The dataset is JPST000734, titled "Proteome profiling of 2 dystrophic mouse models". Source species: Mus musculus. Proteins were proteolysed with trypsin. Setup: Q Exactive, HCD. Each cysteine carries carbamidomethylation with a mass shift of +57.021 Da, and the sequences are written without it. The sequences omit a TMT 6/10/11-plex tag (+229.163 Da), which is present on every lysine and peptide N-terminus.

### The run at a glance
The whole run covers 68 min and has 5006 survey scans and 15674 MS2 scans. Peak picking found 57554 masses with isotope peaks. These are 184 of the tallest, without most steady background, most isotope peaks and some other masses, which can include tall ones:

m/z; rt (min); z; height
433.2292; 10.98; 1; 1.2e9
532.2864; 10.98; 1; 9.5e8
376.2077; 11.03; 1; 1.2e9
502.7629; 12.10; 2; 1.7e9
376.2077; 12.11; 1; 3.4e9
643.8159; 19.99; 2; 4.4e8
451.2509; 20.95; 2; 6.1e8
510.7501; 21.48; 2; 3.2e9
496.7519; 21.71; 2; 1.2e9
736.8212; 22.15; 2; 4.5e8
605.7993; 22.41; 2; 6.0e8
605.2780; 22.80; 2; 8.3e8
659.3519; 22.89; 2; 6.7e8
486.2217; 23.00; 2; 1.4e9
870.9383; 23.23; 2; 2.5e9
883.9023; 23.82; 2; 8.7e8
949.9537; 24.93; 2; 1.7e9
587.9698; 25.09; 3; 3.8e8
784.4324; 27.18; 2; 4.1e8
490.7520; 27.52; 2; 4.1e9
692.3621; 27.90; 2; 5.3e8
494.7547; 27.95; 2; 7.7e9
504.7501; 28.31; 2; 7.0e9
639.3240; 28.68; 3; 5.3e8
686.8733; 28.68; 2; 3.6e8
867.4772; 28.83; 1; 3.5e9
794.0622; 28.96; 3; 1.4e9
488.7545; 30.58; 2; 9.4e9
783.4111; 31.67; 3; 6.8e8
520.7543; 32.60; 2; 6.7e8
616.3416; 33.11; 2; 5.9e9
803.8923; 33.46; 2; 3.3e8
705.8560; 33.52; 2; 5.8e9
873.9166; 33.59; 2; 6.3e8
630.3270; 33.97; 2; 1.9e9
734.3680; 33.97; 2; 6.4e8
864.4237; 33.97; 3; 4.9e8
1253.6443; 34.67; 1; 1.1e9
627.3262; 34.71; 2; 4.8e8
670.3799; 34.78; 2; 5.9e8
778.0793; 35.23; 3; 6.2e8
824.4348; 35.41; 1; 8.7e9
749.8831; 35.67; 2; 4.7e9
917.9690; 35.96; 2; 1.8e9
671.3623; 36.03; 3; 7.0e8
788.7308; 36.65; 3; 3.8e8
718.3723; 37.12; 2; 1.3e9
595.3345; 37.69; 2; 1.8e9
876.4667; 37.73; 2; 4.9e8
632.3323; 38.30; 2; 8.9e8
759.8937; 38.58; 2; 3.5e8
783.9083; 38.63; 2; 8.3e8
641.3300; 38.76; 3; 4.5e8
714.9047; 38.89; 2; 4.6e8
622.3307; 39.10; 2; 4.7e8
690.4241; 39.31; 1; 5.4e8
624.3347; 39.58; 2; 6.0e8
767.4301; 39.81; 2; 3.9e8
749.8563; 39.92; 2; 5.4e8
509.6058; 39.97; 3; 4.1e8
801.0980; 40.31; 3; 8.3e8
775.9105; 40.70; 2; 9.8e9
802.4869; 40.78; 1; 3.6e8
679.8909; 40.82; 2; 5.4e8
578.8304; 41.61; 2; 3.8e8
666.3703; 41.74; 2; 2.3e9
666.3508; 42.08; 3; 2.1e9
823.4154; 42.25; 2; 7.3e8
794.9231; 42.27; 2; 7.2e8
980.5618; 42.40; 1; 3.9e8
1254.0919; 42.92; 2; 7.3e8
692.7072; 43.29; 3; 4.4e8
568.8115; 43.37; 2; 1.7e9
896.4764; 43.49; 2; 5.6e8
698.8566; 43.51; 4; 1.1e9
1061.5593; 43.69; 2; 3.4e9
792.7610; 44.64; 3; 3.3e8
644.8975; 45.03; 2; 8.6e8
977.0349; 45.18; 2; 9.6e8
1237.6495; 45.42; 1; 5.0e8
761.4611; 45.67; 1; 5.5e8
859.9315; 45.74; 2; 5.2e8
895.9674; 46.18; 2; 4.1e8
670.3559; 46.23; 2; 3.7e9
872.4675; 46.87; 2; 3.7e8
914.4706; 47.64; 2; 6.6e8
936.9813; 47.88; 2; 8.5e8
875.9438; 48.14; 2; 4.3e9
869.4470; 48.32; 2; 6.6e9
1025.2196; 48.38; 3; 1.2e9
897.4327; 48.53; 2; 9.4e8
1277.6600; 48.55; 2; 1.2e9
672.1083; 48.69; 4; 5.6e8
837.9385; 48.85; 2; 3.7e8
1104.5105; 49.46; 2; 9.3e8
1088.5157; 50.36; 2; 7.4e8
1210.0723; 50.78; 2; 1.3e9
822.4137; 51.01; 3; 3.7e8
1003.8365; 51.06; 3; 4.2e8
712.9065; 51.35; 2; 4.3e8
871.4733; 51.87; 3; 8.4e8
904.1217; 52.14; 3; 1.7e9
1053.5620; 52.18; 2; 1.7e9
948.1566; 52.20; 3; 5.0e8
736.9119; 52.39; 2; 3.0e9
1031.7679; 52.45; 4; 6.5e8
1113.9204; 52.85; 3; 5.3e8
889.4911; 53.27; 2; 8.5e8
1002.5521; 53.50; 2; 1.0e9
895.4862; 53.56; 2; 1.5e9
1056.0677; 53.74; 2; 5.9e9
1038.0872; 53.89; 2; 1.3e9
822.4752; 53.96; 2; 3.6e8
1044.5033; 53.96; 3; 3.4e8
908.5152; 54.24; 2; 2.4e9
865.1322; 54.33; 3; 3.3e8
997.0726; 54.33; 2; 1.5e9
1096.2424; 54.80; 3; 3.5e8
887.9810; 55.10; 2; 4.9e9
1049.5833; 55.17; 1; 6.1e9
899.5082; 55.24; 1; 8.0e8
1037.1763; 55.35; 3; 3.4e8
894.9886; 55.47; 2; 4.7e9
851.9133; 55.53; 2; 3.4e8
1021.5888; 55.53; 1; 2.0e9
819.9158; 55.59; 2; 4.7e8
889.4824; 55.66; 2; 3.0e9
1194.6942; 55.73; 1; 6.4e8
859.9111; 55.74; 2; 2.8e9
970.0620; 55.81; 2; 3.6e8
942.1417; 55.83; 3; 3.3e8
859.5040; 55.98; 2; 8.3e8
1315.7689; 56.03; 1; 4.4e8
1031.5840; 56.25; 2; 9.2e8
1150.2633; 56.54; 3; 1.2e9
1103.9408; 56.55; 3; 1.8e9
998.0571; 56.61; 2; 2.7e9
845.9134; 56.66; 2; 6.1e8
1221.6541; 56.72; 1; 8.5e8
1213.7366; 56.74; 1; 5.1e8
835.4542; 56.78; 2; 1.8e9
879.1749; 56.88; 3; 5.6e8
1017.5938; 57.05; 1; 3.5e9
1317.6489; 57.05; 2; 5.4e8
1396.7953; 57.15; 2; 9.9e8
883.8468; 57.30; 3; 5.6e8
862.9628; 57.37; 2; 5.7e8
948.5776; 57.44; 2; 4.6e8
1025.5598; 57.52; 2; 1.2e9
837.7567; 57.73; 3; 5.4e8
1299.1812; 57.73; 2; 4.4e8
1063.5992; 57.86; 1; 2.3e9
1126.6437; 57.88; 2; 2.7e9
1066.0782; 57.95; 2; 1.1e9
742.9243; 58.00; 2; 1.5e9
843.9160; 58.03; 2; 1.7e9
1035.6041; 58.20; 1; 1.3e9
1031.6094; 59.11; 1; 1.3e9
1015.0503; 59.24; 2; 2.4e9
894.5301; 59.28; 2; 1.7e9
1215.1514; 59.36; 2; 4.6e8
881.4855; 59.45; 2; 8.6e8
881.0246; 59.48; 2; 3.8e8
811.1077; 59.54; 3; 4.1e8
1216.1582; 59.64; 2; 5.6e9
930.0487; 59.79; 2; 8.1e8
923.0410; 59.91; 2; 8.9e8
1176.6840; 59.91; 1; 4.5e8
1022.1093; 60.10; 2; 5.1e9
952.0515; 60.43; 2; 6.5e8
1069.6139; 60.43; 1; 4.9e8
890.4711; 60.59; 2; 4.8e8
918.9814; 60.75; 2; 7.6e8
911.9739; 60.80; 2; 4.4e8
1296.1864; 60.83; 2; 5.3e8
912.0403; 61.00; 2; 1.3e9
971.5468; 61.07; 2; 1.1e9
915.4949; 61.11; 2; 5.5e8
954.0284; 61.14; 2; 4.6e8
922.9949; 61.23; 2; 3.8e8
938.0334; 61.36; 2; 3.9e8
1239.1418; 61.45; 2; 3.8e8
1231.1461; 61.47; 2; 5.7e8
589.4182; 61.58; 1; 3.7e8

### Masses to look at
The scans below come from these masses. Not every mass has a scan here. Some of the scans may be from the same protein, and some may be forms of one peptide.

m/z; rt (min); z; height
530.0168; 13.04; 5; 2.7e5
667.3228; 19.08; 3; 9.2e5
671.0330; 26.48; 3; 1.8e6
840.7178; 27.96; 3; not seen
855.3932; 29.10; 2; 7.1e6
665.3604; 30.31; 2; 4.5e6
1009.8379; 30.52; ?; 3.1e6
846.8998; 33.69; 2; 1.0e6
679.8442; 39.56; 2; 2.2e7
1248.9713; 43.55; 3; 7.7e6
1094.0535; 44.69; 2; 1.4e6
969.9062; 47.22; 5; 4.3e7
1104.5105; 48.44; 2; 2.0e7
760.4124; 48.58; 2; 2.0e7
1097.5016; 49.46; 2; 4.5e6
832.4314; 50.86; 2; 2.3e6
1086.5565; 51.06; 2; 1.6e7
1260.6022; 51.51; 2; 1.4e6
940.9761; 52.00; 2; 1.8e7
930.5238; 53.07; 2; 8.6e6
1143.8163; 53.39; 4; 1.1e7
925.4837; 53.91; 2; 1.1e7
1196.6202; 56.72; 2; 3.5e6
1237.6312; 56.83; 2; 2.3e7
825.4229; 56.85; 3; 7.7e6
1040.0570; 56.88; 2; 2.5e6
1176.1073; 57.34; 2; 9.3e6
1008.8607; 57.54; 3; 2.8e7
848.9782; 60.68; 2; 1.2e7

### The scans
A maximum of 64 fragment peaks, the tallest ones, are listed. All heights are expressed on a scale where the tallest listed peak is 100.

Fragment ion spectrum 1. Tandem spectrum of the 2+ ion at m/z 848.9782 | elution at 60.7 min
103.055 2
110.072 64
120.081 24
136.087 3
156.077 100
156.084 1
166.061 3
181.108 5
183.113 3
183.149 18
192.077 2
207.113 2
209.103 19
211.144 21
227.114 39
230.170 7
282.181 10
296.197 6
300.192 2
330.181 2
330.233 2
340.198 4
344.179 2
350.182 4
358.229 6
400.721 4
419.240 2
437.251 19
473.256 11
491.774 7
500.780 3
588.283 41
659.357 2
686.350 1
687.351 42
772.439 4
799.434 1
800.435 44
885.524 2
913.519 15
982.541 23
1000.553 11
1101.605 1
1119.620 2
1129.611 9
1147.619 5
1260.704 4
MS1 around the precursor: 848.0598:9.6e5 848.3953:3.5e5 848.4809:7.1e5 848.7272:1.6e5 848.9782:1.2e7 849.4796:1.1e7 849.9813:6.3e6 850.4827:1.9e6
Matched peaks: 156.077 y1+ +H | 227.114 y2+ +A | 340.198 y3+ +L | 437.251 y4+ +P | 358.229 b1+ +Q | 473.256 b2+ +D | 588.283 b3+ +D | 687.351 b4+ +V | 800.435 b5+ +L | 913.519 b6+ +I | 1000.553 b7+ +S | 1147.619 b8+ +F | 1260.704 b9+ +L | 209.103 y2-H2O+ | 419.240 y4-H2O+ | 982.541 b7-H2O+ | 1129.611 b8-H2O+ | 330.233 a1+ | 659.357 a4+ | 772.439 a5+ | 885.524 a6+ | 1119.620 a8+ | 183.149 int. LP-CO | 211.144 int. LP | 282.181 int. PLA | 110.072 immonium H | 120.081 immonium F | 230.170 intact tag
Rank 1: QDDVLISFLPLAH
Estimated probability: 0.99
Close rivals: -
Source protein: Long-chain-fatty-acid--CoA ligase (Acsl6, A8IP90)

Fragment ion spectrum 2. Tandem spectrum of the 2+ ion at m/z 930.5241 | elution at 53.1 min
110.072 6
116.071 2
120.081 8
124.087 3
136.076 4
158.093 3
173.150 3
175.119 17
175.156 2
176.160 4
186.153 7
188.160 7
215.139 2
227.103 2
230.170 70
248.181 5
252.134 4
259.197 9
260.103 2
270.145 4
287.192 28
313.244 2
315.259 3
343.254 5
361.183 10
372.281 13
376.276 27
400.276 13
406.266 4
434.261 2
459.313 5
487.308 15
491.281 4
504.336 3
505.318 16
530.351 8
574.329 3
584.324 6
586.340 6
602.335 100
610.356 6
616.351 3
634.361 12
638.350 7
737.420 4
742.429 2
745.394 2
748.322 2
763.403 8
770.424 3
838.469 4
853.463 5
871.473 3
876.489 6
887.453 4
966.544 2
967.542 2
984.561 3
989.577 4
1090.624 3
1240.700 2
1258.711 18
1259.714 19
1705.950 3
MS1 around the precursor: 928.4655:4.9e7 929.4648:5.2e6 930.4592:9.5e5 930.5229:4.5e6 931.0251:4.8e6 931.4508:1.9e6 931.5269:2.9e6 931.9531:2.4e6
Matched peaks: 376.276 y1+ +K | 505.318 y2+ +E | 634.361 y3+ +E | 763.403 y4+ +E | 876.489 y5+ +L | 989.577 y6+ +L | 1090.624 y7+ +T | 1258.711 y9+ +PA | 287.192 b1+ +G | 400.276 b2+ +L | 487.308 b3+ +S | 602.335 b4+ +D | 770.424 b6+ +PA | 871.473 b7+ +T | 984.561 b8+ +L | 616.351 y3-H2O+ | 745.394 y4-H2O+ | 1240.700 y9-H2O+ | 584.324 b4-H2O+ | 853.463 b7-H2O+ | 966.544 b8-H2O+ | 259.197 a1+ | 372.281 a2+ | 459.313 a3+ | 742.429 a6+ | 215.139 int. TL | 252.134 int. PAT-H2O | 270.145 int. PAT | 230.170 intact tag | 967.542 b8-H2O+ 13C | 1259.714 y9+ 13C
Rank 1: GLSDPATLLEEEK
Estimated probability: 0.99
Close rivals: -
Source protein: Cardiomyopathy-associated protein 5 (Cmya5, E9QLJ0)
Likely co-fragmented peptide: GFGFVTFENSADADR/2 at m/z 931.45, with 175.119 y1+ | 361.183 y3+ | 434.261 b2+ | 491.281 b3+ | 638.350 b4+ | 737.420 b5+ | 748.322 y7+ | 838.469 b6+

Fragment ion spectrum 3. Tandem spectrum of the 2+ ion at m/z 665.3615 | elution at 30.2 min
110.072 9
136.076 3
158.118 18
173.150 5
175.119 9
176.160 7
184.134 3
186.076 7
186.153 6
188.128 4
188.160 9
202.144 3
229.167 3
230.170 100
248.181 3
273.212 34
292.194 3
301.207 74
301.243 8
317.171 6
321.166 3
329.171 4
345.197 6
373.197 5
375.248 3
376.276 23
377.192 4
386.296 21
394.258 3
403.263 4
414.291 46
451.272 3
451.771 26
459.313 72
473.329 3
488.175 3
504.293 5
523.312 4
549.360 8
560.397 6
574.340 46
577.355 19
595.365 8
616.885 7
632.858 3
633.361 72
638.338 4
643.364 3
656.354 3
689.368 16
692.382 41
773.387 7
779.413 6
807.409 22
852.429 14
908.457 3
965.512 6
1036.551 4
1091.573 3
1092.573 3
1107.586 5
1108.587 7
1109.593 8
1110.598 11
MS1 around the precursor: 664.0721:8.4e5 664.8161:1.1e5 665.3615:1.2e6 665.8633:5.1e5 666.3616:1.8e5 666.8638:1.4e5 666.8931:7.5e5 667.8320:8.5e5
Matched peaks: 376.276 y1+ +K | 523.312 y2+ +M(+15.99) | 638.338 y3+ +D | 577.355 b3+ +LFS | 692.382 b4+ +D | 807.409 b5+ +D | 459.313 y2-CH4SO+ | 574.340 y3-CH4SO+ | 689.368 y4-CH4SO+ | 549.360 a3+ | 779.413 a5+ | 633.361 prec-CH4SO++ | 656.354 prec-H2O++ | 230.170 intact tag
Rank 1: LFSDDM(+15.99)K
Estimated probability: 0.90
Close rivals: -
Source protein: Long-chain-fatty-acid--CoA ligase (Acsl6, A8IP90)

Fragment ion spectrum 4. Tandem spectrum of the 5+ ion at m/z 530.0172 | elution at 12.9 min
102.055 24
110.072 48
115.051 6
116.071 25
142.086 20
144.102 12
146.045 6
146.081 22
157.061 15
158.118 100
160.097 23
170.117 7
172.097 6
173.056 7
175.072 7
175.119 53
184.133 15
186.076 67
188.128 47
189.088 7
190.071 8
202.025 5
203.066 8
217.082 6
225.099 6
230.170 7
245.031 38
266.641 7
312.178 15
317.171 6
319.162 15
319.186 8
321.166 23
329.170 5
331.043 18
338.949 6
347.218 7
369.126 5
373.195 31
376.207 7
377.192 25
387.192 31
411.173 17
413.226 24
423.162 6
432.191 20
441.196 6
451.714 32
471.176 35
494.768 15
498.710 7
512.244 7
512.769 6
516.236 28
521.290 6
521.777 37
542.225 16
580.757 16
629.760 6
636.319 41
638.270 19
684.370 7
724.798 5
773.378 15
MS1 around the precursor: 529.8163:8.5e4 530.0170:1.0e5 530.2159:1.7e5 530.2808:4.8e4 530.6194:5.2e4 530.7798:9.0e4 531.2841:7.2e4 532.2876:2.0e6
Matched peaks: 175.119 y1+ +R | 312.178 y2+ +H | 413.226 y3+ +T | 319.162 y5++ +SH | 441.196 y7++ +ED | 498.710 y8++ +D | 542.225 y9++ +S | 521.290 b2+ +YQ | 636.319 b3+ +D | 773.378 b4+ +H | 387.192 b4++ | 451.714 b5++ +E | 516.236 b6++ +E | 580.757 b7++ +E | 638.270 b8++ +D | 266.641 y4-H2O++ | 432.191 y7-H2O++ | 629.760 b8-NH3++ | 102.055 immonium E | 110.072 immonium H | 230.170 intact tag
Rank 1: YQDHEEEDDGDSDEDSHTHR with an M+1 precursor
Estimated probability: 0.99
Close rivals: -
Source protein: Histidine rich calcium binding protein (Hrc, G5E8J6)

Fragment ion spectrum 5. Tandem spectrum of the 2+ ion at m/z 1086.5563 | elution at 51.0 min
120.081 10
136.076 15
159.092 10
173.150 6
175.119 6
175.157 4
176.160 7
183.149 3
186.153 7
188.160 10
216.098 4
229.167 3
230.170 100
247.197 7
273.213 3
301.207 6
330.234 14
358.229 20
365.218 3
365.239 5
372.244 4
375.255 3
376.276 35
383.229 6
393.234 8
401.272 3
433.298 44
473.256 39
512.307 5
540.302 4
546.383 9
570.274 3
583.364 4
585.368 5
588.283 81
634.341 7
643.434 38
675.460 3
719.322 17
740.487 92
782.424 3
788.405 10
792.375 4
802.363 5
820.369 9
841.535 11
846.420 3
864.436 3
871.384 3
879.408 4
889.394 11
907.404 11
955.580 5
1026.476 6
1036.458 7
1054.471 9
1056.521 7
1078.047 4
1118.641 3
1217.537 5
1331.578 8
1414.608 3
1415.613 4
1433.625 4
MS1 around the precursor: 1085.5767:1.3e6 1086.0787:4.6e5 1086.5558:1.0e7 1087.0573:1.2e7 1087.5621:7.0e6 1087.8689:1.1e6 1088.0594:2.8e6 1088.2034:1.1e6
Matched peaks: 376.276 y1+ +K | 433.298 y2+ +G | 546.383 y3+ +L | 643.434 y4+ +P | 740.487 y5+ +P | 841.535 y6+ +T | 955.580 y7+ +N | 1118.641 y8+ +Y | 358.229 b1+ +Q | 473.256 b2+ +D | 588.283 b3+ +D | 719.322 b4+ +M | 820.369 b5+ +T | 907.404 b6+ +S | 1054.471 b7+ +F | 1217.537 b8+ +Y | 1331.578 b9+ +N | 570.274 b3-H2O+ | 802.363 b5-H2O+ | 889.394 b6-H2O+ | 1036.458 b7-H2O+ | 1414.608 b10-H2O+ | 330.234 a1+ | 792.375 a5+ | 879.408 a6+ | 1026.476 a7+ | 1078.047 prec-NH3++ | 216.098 int. NT | 365.218 int. PPLG | 120.081 immonium F | 136.076 immonium Y | 230.170 intact tag | 1415.613 b10-H2O+ 13C
Rank 1: QDDMTSFYNTPPLGK
Estimated probability: 0.99
Close rivals: -
Source protein: Phosphorylase b kinase regulatory subunit beta (Phkb, Q7TSH2)

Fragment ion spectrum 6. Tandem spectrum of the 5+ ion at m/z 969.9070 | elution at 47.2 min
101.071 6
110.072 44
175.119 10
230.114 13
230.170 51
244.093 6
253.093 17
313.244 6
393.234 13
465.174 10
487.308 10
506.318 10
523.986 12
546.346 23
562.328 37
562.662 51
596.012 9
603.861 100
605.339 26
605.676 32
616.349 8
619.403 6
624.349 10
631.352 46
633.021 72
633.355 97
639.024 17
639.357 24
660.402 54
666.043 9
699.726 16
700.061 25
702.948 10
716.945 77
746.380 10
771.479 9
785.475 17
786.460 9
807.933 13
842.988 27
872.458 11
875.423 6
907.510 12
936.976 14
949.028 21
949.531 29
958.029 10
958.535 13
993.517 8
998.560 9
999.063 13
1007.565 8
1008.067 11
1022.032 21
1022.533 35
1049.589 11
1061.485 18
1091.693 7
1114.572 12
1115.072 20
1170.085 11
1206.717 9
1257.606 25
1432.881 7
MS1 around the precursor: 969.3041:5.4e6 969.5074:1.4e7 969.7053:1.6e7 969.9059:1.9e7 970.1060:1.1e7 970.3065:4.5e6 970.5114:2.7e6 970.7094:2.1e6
Matched peaks: 175.119 y1+ +R | 631.352 y5+ | 746.380 y6+ +D | 875.423 y7+ +E | 1061.485 y9+ +GE | 1257.606 y11+ +PV | 807.933 y12++ +K | 872.458 y13++ +E | 936.976 y14++ +E | 993.517 y15++ +L | 1022.032 y16++ +G | 1114.572 y18++ +GQ | 393.234 b1+ +Y | 506.318 b2+ +I | 619.403 b3+ +L | 1091.693 b5+ +KD | 546.346 b5++ | 1206.717 b6+ +D | 603.861 b6++ | 660.402 b7++ +I | 1432.881 b8+ +L | 716.945 b8++ | 785.475 b9++ +H | 523.986 b9+++ | 842.988 b10++ +D | 562.328 b10+++ | 907.510 b11++ +E | 605.339 b11+++ | 958.029 b12++ +T | 639.024 b12+++ | 1007.565 b13++ +V | 1170.085 y19-NH3++ | 949.028 b12-H2O++ | 998.560 b13-H2O++ | 230.114 int. TQ | 244.093 int. DQ | 253.093 int. HD | 487.308 int. EK | 616.349 int. EEK | 101.071 immonium Q | 110.072 immonium H | 230.170 intact tag | 562.662 b10+++ 13C | 605.676 b11+++ 13C | 639.357 b12+++ 13C | 949.531 b12-H2O++ 13C | 958.535 b12++ 13C | 999.063 b13-H2O++ 13C | 1008.067 b13++ 13C | 1022.533 y16++ 13C | 1115.072 y18++ 13C
Rank 1: YILKDDILHDETVTQEDQGQGLEEKPVGEEDSQQLR with an M+3 precursor
Estimated probability: 0.98
Close rivals: -
Source protein: Cardiomyopathy-associated protein 5 (Cmya5, E9QLJ0)

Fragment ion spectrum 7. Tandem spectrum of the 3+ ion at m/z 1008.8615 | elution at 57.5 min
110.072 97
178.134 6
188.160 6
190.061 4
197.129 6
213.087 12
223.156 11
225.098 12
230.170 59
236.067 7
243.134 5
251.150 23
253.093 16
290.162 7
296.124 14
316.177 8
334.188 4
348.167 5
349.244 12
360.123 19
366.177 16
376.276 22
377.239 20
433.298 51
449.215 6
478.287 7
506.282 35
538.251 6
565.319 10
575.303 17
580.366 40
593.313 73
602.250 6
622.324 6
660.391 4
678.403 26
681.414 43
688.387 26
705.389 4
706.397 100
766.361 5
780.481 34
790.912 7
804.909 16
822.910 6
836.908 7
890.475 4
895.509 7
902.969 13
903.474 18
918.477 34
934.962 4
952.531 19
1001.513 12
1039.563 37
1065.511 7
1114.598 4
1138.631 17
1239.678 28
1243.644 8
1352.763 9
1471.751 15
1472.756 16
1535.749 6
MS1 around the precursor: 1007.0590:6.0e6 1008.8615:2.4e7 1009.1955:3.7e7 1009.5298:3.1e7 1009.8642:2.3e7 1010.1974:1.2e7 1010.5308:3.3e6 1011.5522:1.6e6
Matched peaks: 376.276 y1+ +K | 433.298 y2+ +G | 580.366 y3+ +F | 681.414 y4+ +T | 780.481 y5+ +V | 895.509 y6+ +D | 952.531 y7+ +G | 1039.563 y8+ +S | 1138.631 y9+ +V | 1239.678 y10+ +T | 1352.763 y11+ +L | 377.239 b1+ +F | 506.282 b2+ +E | 593.313 b3+ +S | 706.397 b4+ +I | 918.477 b6+ +PD | 1065.511 b7+ +M(+15.99) | 1535.749 b11+ | 836.908 b12++ +H | 575.303 b3-H2O+ | 688.387 b4-H2O+ | 1001.513 b7-CH4SO+ | 1114.598 b8-CH4SO+ | 1243.644 b9-CH4SO+ | 1471.751 b11-CH4SO+ | 934.962 b14-H2O++ | 349.244 a1+ | 478.287 a2+ | 565.319 a3+ | 678.403 a4+ | 213.087 int. PD | 223.156 int. HL-CO | 225.098 int. DH-CO | 243.134 int. LE | 251.150 int. HL | 253.093 int. DH | 360.123 int. PDM(+15.99) | 366.177 int. LDH | 602.250 int. PDM(+15.99)LE | 110.072 immonium H | 230.170 intact tag | 1472.756 b11-CH4SO+ 13C
Rank 1: FESIPDM(+15.99)LELDHLTVSGDVTFGK
Estimated probability: 0.99
Close rivals: -
Source protein: UTP--glucose-1-phosphate uridylyltransferase (Ugp2, Q91ZJ5)

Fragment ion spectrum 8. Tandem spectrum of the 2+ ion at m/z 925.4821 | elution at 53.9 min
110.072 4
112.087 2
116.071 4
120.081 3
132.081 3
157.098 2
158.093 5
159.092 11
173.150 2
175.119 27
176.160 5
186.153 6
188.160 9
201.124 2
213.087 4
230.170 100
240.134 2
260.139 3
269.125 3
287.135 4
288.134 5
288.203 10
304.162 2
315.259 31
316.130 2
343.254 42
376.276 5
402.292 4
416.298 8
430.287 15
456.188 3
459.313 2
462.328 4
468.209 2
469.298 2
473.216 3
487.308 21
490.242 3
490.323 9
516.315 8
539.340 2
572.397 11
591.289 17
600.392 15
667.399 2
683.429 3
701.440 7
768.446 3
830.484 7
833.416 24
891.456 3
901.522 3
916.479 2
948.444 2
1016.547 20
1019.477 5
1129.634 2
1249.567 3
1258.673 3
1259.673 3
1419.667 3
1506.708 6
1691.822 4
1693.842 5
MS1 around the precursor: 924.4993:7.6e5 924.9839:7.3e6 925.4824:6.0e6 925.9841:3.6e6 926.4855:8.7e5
Matched peaks: 175.119 y1+ +R | 304.162 y2+ +E | 490.242 y3+ +W | 591.289 y4+ +T | 833.416 y6+ +LE | 948.444 y7+ +D | 1019.477 y8+ +A | 1249.567 y10+ +TE | 1419.667 y12+ +GI | 1506.708 y13+ +S | 343.254 b1+ +L | 430.287 b2+ +S | 487.308 b3+ +G | 600.392 b4+ +I | 701.440 b5+ +T | 830.484 b6+ +E | 901.522 b7+ +A | 1016.547 b8+ +D | 1129.634 b9+ +L | 1258.673 b10+ +E | 158.093 y1-NH3+ | 287.135 y2-NH3+ | 473.216 y3-NH3+ | 469.298 b3-H2O+ | 683.429 b5-H2O+ | 315.259 a1+ | 402.292 a2+ | 459.313 a3+ | 572.397 a4+ | 260.139 int. TW-CO | 288.134 int. TW | 316.130 int. WE | 112.087 immonium R-NH3 | 159.092 immonium W | 230.170 intact tag | 1259.673 b10+ 13C
Rank 1: LSGITEADLETWER with an M+1 precursor
Estimated probability: 0.99
Close rivals: -
Source protein: LIM and calponin homology domains 1 (Limch1, A0A571BG24)

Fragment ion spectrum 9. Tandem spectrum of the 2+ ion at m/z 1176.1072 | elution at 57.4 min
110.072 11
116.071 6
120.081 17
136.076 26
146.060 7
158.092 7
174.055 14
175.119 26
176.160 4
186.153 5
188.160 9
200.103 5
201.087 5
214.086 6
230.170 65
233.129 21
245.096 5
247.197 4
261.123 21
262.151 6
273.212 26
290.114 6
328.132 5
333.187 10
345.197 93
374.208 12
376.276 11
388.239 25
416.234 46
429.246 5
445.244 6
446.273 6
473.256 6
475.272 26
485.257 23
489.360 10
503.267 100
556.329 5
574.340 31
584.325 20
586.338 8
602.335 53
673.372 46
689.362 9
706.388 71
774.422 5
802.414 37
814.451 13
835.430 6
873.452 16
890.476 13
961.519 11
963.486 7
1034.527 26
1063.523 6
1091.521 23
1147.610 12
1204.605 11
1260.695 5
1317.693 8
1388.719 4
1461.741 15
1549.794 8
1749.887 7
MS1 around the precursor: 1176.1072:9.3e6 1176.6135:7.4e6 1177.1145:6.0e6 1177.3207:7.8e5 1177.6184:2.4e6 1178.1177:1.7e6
Matched peaks: 175.119 y1+ +R | 262.151 y2+ +S | 333.187 y3+ +A | 446.273 y4+ +L | 706.388 y6+ +PY | 835.430 y7+ +E | 963.486 y8+ +Q | 1034.527 y9+ +A | 1147.610 y10+ +I | 1260.695 y11+ +L | 1549.794 y13+ +AW(+31.99) | 1749.887 y15+ +AE | 345.197 b1+ +D | 416.234 b2+ +A | 503.267 b3+ +S | 602.335 b4+ +V | 673.372 b5+ +A | 802.414 b6+ +E | 873.452 b7+ +A | 1091.521 b8+ +W(+31.99) | 1204.605 b9+ +L | 1317.693 b10+ +I | 1388.719 b11+ +A | 158.092 y1-NH3+ | 429.246 y4-NH3+ | 689.362 y6-NH3+ | 1461.741 y12-NH3+ | 485.257 b3-H2O+ | 584.325 b4-H2O+ | 388.239 a2+ | 475.272 a3+ | 574.340 a4+ | 774.422 a6+ | 1063.523 a8+ | 200.103 int. AQ | 201.087 int. AE | 233.129 int. PY-CO | 261.123 int. PY | 290.114 int. AW(+31.99) | 374.208 int. PYL | 445.244 int. W(+31.99)LI | 136.076 immonium Y | 230.170 intact tag
Rank 1: DASVAEAW(+31.99)LIAQEPYLASR
Estimated probability: 0.90
Close rivals: -
Source protein: Spectrin beta chain, erythrocytic (Sptb, P15508)

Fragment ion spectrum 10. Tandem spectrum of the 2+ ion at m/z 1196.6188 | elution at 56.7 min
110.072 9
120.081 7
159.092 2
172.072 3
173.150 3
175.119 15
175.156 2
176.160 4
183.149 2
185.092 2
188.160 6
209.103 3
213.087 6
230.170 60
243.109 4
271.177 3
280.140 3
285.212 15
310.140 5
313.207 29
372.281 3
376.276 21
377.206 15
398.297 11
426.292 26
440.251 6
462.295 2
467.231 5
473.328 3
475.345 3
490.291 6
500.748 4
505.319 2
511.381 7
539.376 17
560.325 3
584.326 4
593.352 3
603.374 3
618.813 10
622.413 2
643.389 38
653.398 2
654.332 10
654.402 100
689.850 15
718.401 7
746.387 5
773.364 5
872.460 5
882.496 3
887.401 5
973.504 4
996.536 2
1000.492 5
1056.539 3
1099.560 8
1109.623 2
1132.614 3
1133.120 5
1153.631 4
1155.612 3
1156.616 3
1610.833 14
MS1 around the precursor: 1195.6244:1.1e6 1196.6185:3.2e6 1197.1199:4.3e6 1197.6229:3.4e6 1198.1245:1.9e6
Matched peaks: 175.119 y1+ +R | 643.389 y6+ | 872.460 y8+ +ND | 973.504 y9+ +T | 377.206 b1+ +M(+15.99) | 490.291 b2+ +L | 603.374 b3+ +L | 718.401 b4+ +D | 271.177 y2-NH3+ | 1056.539 y10-CH4SO+ | 1610.833 y16-CH4SO+ | 426.292 b2-CH4SO+ | 539.376 b3-CH4SO+ | 654.402 b4-CH4SO+ | 882.496 b6-CH4SO+ | 996.536 b8-CH4SO+ | 1109.623 b9-CH4SO+ | 1155.612 b9-H2O+ | 462.295 a2+ | 230.170 intact tag | 1156.616 b9-H2O+ 13C
Rank 1: M(+15.99)LLDPMGGIVM(+15.99)TNDGNAILR
Estimated probability: 0.50
Close rivals: M(+15.99)LLDPM(+15.99)GGIVMTNDGNAILR, 0.40
Same sequence; the site is what is uncertain.
Source protein: T-complex protein 1 subunit gamma (Cct3, P80318)

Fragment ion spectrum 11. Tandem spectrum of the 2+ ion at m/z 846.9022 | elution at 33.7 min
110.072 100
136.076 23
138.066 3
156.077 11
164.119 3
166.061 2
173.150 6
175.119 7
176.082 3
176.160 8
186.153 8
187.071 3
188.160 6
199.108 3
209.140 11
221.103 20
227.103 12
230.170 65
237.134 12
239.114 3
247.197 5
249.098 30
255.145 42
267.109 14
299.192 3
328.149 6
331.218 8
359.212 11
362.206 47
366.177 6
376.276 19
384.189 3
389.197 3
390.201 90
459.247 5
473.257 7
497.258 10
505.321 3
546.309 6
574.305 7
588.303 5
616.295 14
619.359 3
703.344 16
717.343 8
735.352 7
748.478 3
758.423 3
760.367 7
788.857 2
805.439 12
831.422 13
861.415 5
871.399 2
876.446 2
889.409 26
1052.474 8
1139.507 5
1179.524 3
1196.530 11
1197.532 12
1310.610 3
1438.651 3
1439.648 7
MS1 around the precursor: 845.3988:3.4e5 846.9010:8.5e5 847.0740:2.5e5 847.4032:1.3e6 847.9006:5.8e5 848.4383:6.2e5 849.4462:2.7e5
Matched peaks: 255.145 y2+ +HV | 384.189 y3+ +E | 359.212 b1+ +E | 473.257 b2+ +N | 574.305 b3+ +T | 703.344 b4+ +E | 760.367 b5+ +G | 889.409 b6+ +E | 1052.474 b7+ +Y | 1139.507 b8+ +S | 1196.530 b9+ +G | 1438.651 b11+ +IE | 237.134 y2-H2O+ | 366.177 y3-H2O+ | 871.399 b6-H2O+ | 331.218 a1+ | 546.309 a3+ | 861.415 a6+ | 110.072 immonium H | 136.076 immonium Y | 230.170 intact tag | 1197.532 b9+ 13C
Rank 1: ENTEGEYSGIEHV
Estimated probability: 0.99
Close rivals: -
Source protein: Isocitrate dehydrogenase [NAD] subunit alpha, mitochondrial (Idh3a, Q9D6R2)

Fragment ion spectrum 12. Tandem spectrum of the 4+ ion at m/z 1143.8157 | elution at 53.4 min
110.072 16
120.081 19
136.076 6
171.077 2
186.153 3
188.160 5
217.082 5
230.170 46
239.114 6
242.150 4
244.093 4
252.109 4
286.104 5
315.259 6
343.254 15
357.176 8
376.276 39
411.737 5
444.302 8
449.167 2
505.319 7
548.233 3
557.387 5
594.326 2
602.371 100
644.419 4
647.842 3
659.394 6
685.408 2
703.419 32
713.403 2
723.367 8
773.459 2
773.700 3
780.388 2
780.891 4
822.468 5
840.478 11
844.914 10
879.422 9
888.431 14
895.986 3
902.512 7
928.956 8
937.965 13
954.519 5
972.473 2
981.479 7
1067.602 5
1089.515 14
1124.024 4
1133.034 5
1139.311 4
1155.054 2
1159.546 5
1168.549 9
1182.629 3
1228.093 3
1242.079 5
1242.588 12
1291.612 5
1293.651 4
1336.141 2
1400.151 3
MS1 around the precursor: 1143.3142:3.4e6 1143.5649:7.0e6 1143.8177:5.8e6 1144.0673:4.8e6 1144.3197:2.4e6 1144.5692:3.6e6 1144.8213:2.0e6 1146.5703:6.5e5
Matched peaks: 376.276 y1+ +K | 505.319 y2+ +E | 602.371 y3+ +P | 703.419 y4+ +T | 840.478 y5+ +H | 954.519 y6+ +N | 1067.602 y7+ +L | 1182.629 y8+ +D | 343.254 b1+ +I | 444.302 b2+ +T | 557.387 b3+ +L | 644.419 b4+ +S | 773.459 b5+ +E | 902.512 b6+ +E | 594.326 b8++ +ER | 723.367 b10++ +EE | 780.388 b11++ +N | 844.914 b12++ +E | 888.431 b13++ +S | 937.965 b14++ +V | 981.479 b15++ +S | 1089.515 b17++ +TD | 1133.034 b18++ +S | 1168.549 b19++ +A | 1242.079 b20++ +F | 1291.612 b21++ +V | 685.408 y4-H2O+ | 822.468 y5-H2O+ | 411.737 y5-H2O++ | 1293.651 y9-NH3+ | 879.422 b13-H2O++ | 928.956 b14-H2O++ | 972.473 b15-H2O++ | 1124.024 b18-H2O++ | 1159.546 b19-H2O++ | 315.259 a1+ | 217.082 int. SE | 239.114 int. HT | 242.150 int. LQ | 244.093 int. EN | 252.109 int. NH | 357.176 int. LQD | 110.072 immonium H | 120.081 immonium F | 136.076 immonium Y | 230.170 intact tag | 780.891 b11++ 13C | 1242.588 b20++ 13C
Rank 1: ITLSEEEREENESVSTDSAFVSEYSVLQDLNHTPEK with an M+2 precursor
Estimated probability: 0.95
Close rivals: -
Source protein: Cardiomyopathy-associated protein 5 (Cmya5, E9QLJ0)

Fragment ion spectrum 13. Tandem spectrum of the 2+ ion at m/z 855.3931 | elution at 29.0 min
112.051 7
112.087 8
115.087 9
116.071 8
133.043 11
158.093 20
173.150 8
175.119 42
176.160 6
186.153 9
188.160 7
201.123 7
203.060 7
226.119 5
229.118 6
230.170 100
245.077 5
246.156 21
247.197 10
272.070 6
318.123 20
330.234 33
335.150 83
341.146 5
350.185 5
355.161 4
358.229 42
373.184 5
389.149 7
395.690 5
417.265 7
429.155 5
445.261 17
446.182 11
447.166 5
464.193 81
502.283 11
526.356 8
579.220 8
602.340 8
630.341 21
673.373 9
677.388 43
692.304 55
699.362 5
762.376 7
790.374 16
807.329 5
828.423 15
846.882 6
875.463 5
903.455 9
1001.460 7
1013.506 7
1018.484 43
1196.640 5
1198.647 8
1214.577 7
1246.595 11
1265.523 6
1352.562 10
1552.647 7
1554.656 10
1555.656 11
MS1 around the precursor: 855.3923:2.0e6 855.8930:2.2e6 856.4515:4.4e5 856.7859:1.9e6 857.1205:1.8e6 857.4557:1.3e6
Matched peaks: 175.119 y1+ +R | 335.150 y2+ +C | 464.193 y3+ +E | 579.220 y4+ +D | 692.304 y5+ +I | 807.329 y6+ +D | 1265.523 y10+ | 1352.562 y11+ +S | 358.229 b1+ +Q | 445.261 b2+ +S | 502.283 b3+ +G | 630.341 b4+ +Q | 790.374 b5+ +C | 903.455 b6+ +L | 1018.484 b7+ +D | 1246.595 b9+ +ID | 158.093 y1-NH3+ | 318.123 y2-NH3+ | 446.182 y3-H2O+ | 447.166 y3-NH3+ | 1001.460 b7-NH3+ | 330.234 a1+ | 417.265 a2+ | 762.376 a5+ | 875.463 a6+ | 846.882 prec-NH3++ | 201.123 int. LD-CO | 229.118 int. LD | 245.077 int. DE | 389.149 int. CLD | 112.087 immonium R-NH3 | 133.043 immonium C(cam) | 230.170 intact tag
Rank 1: QSGQCLDIDECR
Estimated probability: 0.99
Close rivals: -
Source protein: Fibulin-5 (Fbln5, Q9WVH9)

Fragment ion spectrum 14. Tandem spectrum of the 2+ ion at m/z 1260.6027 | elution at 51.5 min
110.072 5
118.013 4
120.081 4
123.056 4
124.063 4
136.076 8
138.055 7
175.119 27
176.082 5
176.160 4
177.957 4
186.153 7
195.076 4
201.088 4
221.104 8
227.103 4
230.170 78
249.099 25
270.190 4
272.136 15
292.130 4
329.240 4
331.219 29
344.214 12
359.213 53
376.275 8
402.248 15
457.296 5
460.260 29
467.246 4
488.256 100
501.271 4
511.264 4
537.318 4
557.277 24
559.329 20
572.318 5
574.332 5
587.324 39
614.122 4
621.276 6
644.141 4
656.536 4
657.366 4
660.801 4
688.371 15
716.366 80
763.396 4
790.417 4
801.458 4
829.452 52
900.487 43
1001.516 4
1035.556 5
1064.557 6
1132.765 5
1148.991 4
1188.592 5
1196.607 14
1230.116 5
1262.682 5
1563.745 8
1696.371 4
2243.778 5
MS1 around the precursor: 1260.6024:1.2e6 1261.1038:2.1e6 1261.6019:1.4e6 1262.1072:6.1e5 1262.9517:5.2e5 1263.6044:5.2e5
Matched peaks: 175.119 y1+ +R | 402.248 y3+ +LN | 574.332 y5+ +AT | 359.213 b1+ +E | 488.256 b2+ +E | 587.324 b3+ +V | 716.366 b4+ +E | 829.452 b5+ +L | 900.487 b6+ +A | 272.136 y2-NH3+ | 657.366 y6-CH4SO+ | 331.219 a1+ | 460.260 a2+ | 559.329 a3+ | 688.371 a4+ | 801.458 a5+ | 201.088 int. EA | 292.130 int. YQ | 120.081 immonium F | 136.076 immonium Y | 230.170 intact tag
Rank 1: EEVELAYQEAM(+15.99)FNM(+15.99)ATLNR
Estimated probability: 0.99
Close rivals: -
Source protein: Selenide, water dikinase 2 (Sephs2, P97364)

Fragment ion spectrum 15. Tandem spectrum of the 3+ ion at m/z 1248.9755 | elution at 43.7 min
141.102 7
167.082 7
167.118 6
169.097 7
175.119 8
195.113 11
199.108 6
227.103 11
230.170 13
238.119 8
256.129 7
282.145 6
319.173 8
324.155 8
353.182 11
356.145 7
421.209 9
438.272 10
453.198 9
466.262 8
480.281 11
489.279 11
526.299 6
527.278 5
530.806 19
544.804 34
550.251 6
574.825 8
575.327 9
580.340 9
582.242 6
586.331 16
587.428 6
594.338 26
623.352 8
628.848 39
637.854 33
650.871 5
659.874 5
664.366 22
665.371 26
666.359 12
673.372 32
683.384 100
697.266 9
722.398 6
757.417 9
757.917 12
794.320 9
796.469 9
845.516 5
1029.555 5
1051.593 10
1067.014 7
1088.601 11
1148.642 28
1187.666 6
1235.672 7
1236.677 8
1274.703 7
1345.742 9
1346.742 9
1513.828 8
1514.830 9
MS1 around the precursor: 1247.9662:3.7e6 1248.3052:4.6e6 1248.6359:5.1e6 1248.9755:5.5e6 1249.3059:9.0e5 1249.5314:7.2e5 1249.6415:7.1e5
Matched peaks: 1088.601 y7+ | 544.804 y7++ | 1187.666 y8+ +V | 594.338 y8++
Rank 1: NSLESQDVLTNQEDGPSISESPVLNIENEK with an M+1 precursor
Estimated probability: 0.50
Close rivals: -
Source protein: Cardiomyopathy-associated protein 5 (Cmya5, E9QLJ0), if the peptide is right

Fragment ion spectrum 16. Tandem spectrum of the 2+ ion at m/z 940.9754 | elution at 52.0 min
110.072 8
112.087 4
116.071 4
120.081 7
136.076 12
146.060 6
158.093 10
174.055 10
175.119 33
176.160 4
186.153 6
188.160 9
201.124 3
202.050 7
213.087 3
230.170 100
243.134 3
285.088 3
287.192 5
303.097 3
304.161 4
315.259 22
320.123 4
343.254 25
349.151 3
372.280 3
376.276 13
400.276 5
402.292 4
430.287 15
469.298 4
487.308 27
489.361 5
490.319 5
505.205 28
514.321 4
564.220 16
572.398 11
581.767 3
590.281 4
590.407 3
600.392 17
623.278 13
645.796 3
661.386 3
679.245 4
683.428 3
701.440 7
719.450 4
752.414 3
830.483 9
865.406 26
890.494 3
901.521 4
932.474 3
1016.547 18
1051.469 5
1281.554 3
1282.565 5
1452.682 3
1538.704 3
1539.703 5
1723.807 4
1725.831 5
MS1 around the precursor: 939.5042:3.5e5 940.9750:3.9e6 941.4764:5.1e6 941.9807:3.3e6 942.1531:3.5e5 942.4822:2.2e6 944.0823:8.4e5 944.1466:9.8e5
Matched peaks: 175.119 y1+ +R | 304.161 y2+ +E | 623.278 y4+ +TW(+31.99) | 865.406 y6+ +LE | 1051.469 y8+ +AD | 1281.554 y10+ +TE | 1538.704 y13+ +SGI | 343.254 b1+ +L | 430.287 b2+ +S | 487.308 b3+ +G | 600.392 b4+ +I | 701.440 b5+ +T | 830.483 b6+ +E | 901.521 b7+ +A | 1016.547 b8+ +D | 158.093 y1-NH3+ | 505.205 y3-NH3+ | 469.298 b3-H2O+ | 683.428 b5-H2O+ | 315.259 a1+ | 402.292 a2+ | 572.398 a4+ | 243.134 int. LE | 320.123 int. TW(+31.99) | 112.087 immonium R-NH3 | 230.170 intact tag | 1539.703 y13+ 13C
Rank 1: LSGITEADLETW(+31.99)ER
Estimated probability: 0.90
Close rivals: -
Source protein: LIM and calponin homology domains 1 (Limch1, A0A571BG24)

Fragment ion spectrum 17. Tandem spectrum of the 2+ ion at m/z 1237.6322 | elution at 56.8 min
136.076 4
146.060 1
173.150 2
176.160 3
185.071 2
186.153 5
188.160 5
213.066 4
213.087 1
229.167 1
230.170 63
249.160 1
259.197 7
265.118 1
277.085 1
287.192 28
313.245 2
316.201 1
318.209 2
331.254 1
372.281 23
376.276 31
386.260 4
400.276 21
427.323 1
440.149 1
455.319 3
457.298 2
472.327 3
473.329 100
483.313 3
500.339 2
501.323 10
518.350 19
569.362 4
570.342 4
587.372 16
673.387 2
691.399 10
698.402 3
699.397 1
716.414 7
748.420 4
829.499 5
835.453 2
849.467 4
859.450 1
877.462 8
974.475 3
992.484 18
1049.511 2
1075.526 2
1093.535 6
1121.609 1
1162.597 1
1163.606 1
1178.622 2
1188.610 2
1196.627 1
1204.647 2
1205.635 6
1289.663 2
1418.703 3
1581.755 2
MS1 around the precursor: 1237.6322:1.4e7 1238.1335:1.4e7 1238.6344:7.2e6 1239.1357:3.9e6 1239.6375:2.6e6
Matched peaks: 376.276 y1+ +K | 473.329 y2+ +P | 587.372 y3+ +N | 716.414 y4+ +E | 829.499 y5+ +L | 1121.609 y7+ +EY | 287.192 b1+ +G | 400.276 b2+ +I | 501.323 b3+ +T | 691.399 b4+ +W(+3.99) | 748.420 b5+ +G | 877.462 b6+ +E | 992.484 b7+ +D | 1093.535 b8+ +T | 455.319 y2-H2O+ | 569.362 y3-H2O+ | 570.342 y3-NH3+ | 698.402 y4-H2O+ | 1204.647 y8-CH4SO+ | 483.313 b3-H2O+ | 673.387 b4-H2O+ | 859.450 b6-H2O+ | 974.475 b7-H2O+ | 1075.526 b8-H2O+ | 1188.610 b9-H2O+ | 1289.663 b10-CH4SO+ | 1418.703 b11-CH4SO+ | 1581.755 b12-CH4SO+ | 259.197 a1+ | 372.281 a2+ | 849.467 a6+ | 1205.635 prec-CH4SO++ | 277.085 int. M(+15.99)E | 440.149 int. M(+15.99)EY | 136.076 immonium Y | 230.170 intact tag
Rank 1: GITW(+3.99)GEDTLM(+15.99)EYLENPK
Estimated probability: 0.90
Close rivals: -
Source protein: Cytochrome c, somatic (Cycs, P62897)

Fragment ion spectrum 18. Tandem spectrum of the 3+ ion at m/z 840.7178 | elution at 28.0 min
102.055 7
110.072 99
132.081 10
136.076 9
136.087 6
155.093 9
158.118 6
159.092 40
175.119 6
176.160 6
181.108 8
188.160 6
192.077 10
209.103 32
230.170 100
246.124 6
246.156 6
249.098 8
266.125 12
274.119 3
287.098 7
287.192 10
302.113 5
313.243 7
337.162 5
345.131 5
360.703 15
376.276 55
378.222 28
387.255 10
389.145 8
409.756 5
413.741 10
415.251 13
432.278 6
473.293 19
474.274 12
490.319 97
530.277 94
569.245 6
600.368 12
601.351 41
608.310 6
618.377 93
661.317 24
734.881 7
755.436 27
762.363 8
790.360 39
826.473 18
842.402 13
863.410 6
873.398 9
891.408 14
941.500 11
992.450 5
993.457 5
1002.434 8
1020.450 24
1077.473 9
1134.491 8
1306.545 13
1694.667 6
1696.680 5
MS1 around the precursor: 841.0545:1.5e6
Matched peaks: 376.276 y1+ +K | 490.319 y2+ +N | 618.377 y3+ +Q | 755.436 y4+ +H | 378.222 y4++ | 826.473 y5+ +A | 413.741 y5++ | 941.500 y6+ +D | 287.192 b1+ +G | 415.251 b2+ +Q | 530.277 b3+ +D | 661.317 b4+ +M | 790.360 b5+ +E | 891.408 b6+ +T | 1020.450 b7+ +E | 1077.473 b8+ +G | 1134.491 b9+ +G | 1306.545 b11+ +GD | 1694.667 b14+ +SWD | 473.293 y2-NH3+ | 600.368 y3-H2O+ | 601.351 y3-NH3+ | 873.398 b6-H2O+ | 1002.434 b7-H2O+ | 387.255 a2+ | 762.363 a5+ | 863.410 a6+ | 992.450 a7+ | 181.108 int. AH-CO | 209.103 int. AH | 246.124 int. SW-CO | 266.125 int. HQ | 274.119 int. SW | 287.098 int. GGGD | 302.113 int. WD | 337.162 int. AHQ | 389.145 int. DSW | 102.055 immonium E | 110.072 immonium H | 159.092 immonium W | 230.170 intact tag | 993.457 a7+ 13C
Rank 1: GQDMETEGGGDSWDAHQNK
Estimated probability: 0.99
Close rivals: -
Source protein: Transmembrane p24 trafficking protein 2 (Tmed2, Q8BPI2)

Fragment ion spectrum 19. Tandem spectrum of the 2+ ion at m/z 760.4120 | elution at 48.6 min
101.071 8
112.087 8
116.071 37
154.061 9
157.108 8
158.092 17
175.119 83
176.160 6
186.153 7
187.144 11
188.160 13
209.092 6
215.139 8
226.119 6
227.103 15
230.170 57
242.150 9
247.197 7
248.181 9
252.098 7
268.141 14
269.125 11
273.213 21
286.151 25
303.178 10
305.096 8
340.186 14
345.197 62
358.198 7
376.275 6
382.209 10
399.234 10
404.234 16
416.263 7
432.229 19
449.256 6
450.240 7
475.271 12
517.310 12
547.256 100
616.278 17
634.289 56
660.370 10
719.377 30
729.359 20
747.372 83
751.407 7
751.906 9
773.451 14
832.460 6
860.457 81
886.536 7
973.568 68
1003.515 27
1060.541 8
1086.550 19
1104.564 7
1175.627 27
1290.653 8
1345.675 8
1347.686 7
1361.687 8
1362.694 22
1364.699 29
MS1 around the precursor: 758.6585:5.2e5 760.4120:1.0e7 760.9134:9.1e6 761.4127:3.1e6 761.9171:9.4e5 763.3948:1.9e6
Matched peaks: 175.119 y1+ +R | 303.178 y2+ +Q | 416.263 y3+ +L | 517.310 y4+ +T | 660.370 y5+ +E(+14.02) | 773.451 y6+ +L | 886.536 y7+ +I | 973.568 y8+ +S | 1175.627 y10+ +SD | 345.197 b1+ +D | 432.229 b2+ +S | 547.256 b3+ +D | 634.289 b4+ +S | 747.372 b5+ +I | 860.457 b6+ +L | 1003.515 b7+ +E(+14.02) | 1104.564 b8+ +T | 157.108 y1-H2O+ | 158.092 y1-NH3+ | 286.151 y2-NH3+ | 399.234 y3-NH3+ | 616.278 b4-H2O+ | 729.359 b5-H2O+ | 1086.550 b8-H2O+ | 404.234 a2+ | 719.377 a5+ | 832.460 a6+ | 751.407 prec-H2O++ | 751.906 prec-NH3++ | 187.144 int. TL-CO | 215.139 int. TL | 242.150 int. LQ | 340.186 int. LE(+14.02)T-H2O | 358.198 int. LE(+14.02)T | 101.071 immonium Q | 112.087 immonium R-NH3 | 230.170 intact tag
Rank 1: DSDSILE(+14.02)TLQR
Estimated probability: 0.90
Close rivals: -
Source protein: NADH dehydrogenase [ubiquinone] flavoprotein 2, mitochondrial (Ndufv2, Q9D6J6)

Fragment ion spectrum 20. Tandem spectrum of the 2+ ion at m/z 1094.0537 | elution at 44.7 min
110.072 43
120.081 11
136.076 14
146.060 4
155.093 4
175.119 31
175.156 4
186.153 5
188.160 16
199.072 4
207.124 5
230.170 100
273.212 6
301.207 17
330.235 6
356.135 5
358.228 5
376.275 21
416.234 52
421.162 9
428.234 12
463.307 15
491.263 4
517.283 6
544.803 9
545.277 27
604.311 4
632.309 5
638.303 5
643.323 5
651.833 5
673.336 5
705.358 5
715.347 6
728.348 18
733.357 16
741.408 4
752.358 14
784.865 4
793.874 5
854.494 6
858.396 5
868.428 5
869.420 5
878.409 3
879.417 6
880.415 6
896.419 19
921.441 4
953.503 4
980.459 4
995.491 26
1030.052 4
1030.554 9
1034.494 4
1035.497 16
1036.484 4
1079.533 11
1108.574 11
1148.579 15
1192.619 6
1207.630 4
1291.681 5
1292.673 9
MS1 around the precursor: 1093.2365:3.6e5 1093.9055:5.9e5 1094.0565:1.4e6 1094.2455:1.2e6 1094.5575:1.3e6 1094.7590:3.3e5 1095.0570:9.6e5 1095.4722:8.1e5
Matched peaks: 175.119 y1+ +R | 705.358 y7+ | 879.417 y9+ +SS | 980.459 y10+ +T | 1079.533 y11+ +V | 1192.619 y12+ +L | 1291.681 y13+ +V | 301.207 b1+ +A | 416.234 b2+ +D | 545.277 b3+ +E | 632.309 b4+ +S | 733.357 b5+ +T | 896.419 b6+ +Y | 995.491 b7+ +V | 1108.574 b8+ +L | 1207.630 b9+ +V | 715.347 b5-H2O+ | 878.409 b6-H2O+ | 273.212 a1+ | 517.283 a3+ | 604.311 a4+ | 868.428 a6+ | 136.076 immonium Y | 230.170 intact tag | 880.415 y9+ 13C
Rank 1: ADESTYVLVTSSGSGVTER
Estimated probability: 0.99
Close rivals: -
Source protein: Interferon-induced helicase C domain-containing protein 1 (Ifih1, Q8R5F7)

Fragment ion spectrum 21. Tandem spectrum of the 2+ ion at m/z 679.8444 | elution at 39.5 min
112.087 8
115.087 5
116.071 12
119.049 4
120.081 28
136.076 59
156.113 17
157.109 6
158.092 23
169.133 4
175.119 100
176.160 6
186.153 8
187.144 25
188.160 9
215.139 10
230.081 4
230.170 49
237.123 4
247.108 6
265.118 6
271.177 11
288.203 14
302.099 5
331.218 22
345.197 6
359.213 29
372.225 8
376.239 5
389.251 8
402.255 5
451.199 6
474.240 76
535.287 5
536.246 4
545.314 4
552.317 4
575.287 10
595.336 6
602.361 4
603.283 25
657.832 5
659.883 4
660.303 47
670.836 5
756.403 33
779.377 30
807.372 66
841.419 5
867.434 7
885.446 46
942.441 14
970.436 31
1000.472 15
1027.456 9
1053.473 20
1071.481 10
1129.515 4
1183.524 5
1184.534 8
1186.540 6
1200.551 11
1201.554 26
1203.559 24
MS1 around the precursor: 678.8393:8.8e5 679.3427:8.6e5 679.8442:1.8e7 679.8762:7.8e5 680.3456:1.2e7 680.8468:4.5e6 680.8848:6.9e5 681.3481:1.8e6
Matched peaks: 175.119 y1+ +R | 288.203 y2+ +I | 389.251 y3+ +T | 552.317 y4+ +Y | 756.403 y6+ +GF | 885.446 y7+ +E | 1000.472 y8+ +D | 359.213 b1+ +E | 474.240 b2+ +D | 603.283 b3+ +E | 660.303 b4+ +G | 807.372 b5+ +F | 970.436 b6+ +Y | 1071.481 b7+ +T | 157.109 y1-H2O+ | 158.092 y1-NH3+ | 271.177 y2-NH3+ | 372.225 y3-NH3+ | 535.287 y4-NH3+ | 867.434 y7-H2O+ | 1053.473 b7-H2O+ | 331.218 a1+ | 575.287 a3+ | 779.377 a5+ | 942.441 a6+ | 670.836 prec-H2O++ | 187.144 int. TI-CO | 215.139 int. TI | 237.123 int. YT-CO | 247.108 int. YT-H2O | 265.118 int. YT | 302.099 int. DEG | 112.087 immonium R-NH3 | 120.081 immonium F | 136.076 immonium Y | 230.170 intact tag
Rank 1: EDEGFYTIR
Estimated probability: 0.99
Close rivals: -
Source protein: Myomesin-3 (Myom3, A2ABU4)

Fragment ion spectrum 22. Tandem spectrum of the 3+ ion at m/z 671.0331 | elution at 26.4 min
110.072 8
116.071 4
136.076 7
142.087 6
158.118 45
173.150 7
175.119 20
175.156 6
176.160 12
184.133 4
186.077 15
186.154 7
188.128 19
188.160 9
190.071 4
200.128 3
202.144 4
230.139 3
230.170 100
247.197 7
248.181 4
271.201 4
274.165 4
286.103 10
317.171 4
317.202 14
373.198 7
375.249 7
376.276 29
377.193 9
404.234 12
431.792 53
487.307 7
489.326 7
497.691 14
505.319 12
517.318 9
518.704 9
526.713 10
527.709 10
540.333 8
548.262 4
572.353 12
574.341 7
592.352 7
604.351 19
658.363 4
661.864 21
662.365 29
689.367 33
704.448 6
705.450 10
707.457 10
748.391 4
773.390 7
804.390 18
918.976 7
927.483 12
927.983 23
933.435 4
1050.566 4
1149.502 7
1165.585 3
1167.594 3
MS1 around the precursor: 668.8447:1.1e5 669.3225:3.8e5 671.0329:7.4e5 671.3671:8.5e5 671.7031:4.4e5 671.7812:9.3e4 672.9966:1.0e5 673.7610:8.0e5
Matched peaks: 376.276 y1+ +K | 505.319 y2+ +E | 431.792 y3++ +K | 604.351 y6++ +ETD | 661.864 y7++ +D | 317.202 b1+ +S | 404.234 b2+ +S | 517.318 b3+ +L | 574.341 b4+ +G | 689.367 b5+ +N(+0.98) | 804.390 b6+ +D | 933.435 b7+ +E | 1149.502 b9+ +TD | 487.307 y2-H2O+ | 489.326 a3+ | 230.170 intact tag | 662.365 y7++ 13C
Rank 1: SSLGN(+0.98)DETDKEK
Estimated probability: 0.99
Close rivals: -
Source protein: Protein cordon-bleu (Cobl, Q5NBX1)

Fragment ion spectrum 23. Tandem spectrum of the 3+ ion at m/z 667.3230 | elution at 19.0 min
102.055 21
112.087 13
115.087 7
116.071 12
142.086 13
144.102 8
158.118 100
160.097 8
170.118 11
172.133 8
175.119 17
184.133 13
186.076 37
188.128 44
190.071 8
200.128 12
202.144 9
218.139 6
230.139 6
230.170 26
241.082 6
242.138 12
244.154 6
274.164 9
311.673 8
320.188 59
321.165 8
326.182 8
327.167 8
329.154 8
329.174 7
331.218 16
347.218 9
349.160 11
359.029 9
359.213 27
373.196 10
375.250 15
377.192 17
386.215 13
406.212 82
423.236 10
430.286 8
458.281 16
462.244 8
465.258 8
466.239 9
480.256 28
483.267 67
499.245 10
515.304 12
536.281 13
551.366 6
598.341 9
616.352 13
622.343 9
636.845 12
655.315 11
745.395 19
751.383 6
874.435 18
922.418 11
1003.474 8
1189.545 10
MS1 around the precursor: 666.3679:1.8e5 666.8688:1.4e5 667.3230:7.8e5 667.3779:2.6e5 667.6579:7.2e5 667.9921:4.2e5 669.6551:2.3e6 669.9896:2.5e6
Matched peaks: 175.119 y1+ +R | 386.215 y4+ +PGG | 483.267 y5+ +P | 242.138 y5++ | 320.188 y6++ +R | 406.212 y8++ +GD | 499.245 y10++ +AD | 359.213 b1+ +E | 458.281 b2+ +V | 515.304 b3+ +G | 616.352 b4+ +T | 745.395 b5+ +E | 874.435 b6+ +E | 1003.474 b7+ +E | 1189.545 b9+ +AD | 466.239 y5-NH3+ | 622.343 y6-NH3+ | 311.673 y6-NH3++ | 598.341 b4-H2O+ | 331.218 a1+ | 430.286 a2+ | 102.055 immonium E | 112.087 immonium R-NH3 | 230.170 intact tag
Rank 1: EVGTEEEADGDRPPGGR
Estimated probability: 0.99
Close rivals: -
Source protein: Immunoglobulin superfamily DCC subclass member 4 (Igdcc4, Q9EQS9)

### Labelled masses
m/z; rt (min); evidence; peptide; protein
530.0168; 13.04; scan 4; YQDHEEEDDGDSDEDSHTHR with an M+1 precursor; Hrc
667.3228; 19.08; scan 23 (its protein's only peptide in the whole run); EVGTEEEADGDRPPGGR; Igdcc4 (rests on one peptide)
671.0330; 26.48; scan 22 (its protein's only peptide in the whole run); SSLGN(+0.98)DETDKEK; Cobl (rests on one peptide)
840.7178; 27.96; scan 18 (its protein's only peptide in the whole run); GQDMETEGGGDSWDAHQNK; Tmed2 (rests on one peptide)
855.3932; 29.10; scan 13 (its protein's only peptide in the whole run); QSGQCLDIDECR; Fbln5 (rests on one peptide)
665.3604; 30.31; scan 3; LFSDDM(+15.99)K; Acsl6
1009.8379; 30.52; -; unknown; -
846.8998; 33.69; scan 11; ENTEGEYSGIEHV; Idh3a
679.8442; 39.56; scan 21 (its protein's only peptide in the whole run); EDEGFYTIR; Myom3 (rests on one peptide)
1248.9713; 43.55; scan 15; NSLESQDVLTNQEDGPSISESPVLNIENEK with an M+1 precursor (uncertain); Cmya5, if the peptide is right
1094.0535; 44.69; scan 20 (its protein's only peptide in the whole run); ADESTYVLVTSSGSGVTER; Ifih1 (rests on one peptide)
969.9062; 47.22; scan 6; YILKDDILHDETVTQEDQGQGLEEKPVGEEDSQQLR with an M+3 precursor; Cmya5
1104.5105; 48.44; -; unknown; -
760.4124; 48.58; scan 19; DSDSILE(+14.02)TLQR; Ndufv2
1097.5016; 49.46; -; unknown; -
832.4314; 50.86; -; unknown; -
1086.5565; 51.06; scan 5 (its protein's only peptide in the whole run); QDDMTSFYNTPPLGK; Phkb (rests on one peptide)
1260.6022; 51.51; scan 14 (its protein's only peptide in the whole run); EEVELAYQEAM(+15.99)FNM(+15.99)ATLNR; Sephs2 (rests on one peptide)
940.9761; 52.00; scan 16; LSGITEADLETW(+31.99)ER; Limch1
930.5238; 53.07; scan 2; GLSDPATLLEEEK; Cmya5
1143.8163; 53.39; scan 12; ITLSEEEREENESVSTDSAFVSEYSVLQDLNHTPEK with an M+2 precursor; Cmya5
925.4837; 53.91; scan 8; LSGITEADLETWER with an M+1 precursor; Limch1
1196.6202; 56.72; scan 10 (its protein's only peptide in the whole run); M(+15.99)LLDPMGGIVM(+15.99)TNDGNAILR (site uncertain); Cct3 (rests on one peptide)
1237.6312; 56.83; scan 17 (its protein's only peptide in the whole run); GITW(+3.99)GEDTLM(+15.99)EYLENPK; Cycs (rests on one peptide)
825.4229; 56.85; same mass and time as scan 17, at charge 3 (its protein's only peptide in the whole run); GITW(+3.99)GEDTLM(+15.99)EYLENPK; Cycs (rests on one peptide)
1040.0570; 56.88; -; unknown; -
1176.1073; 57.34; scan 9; DASVAEAW(+31.99)LIAQEPYLASR; Sptb
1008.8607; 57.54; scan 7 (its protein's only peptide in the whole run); FESIPDM(+15.99)LELDHLTVSGDVTFGK; Ugp2 (rests on one peptide)
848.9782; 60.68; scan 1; QDDVLISFLPLAH; Acsl6

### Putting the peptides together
- Scans 1 and 3: 2 peptides of Long-chain-fatty-acid--CoA ligase (Acsl6, A8IP90). These scans cover residues 312-324 and 350-356 of its 697 residues.
- Scans 2, 6 and 12: 3 peptides of Cardiomyopathy-associated protein 5 (Cmya5, E9QLJ0). These scans cover residues 730-765, 949-961 and 2855-2890 of its 3676 residues. Scan 15 may belong here too.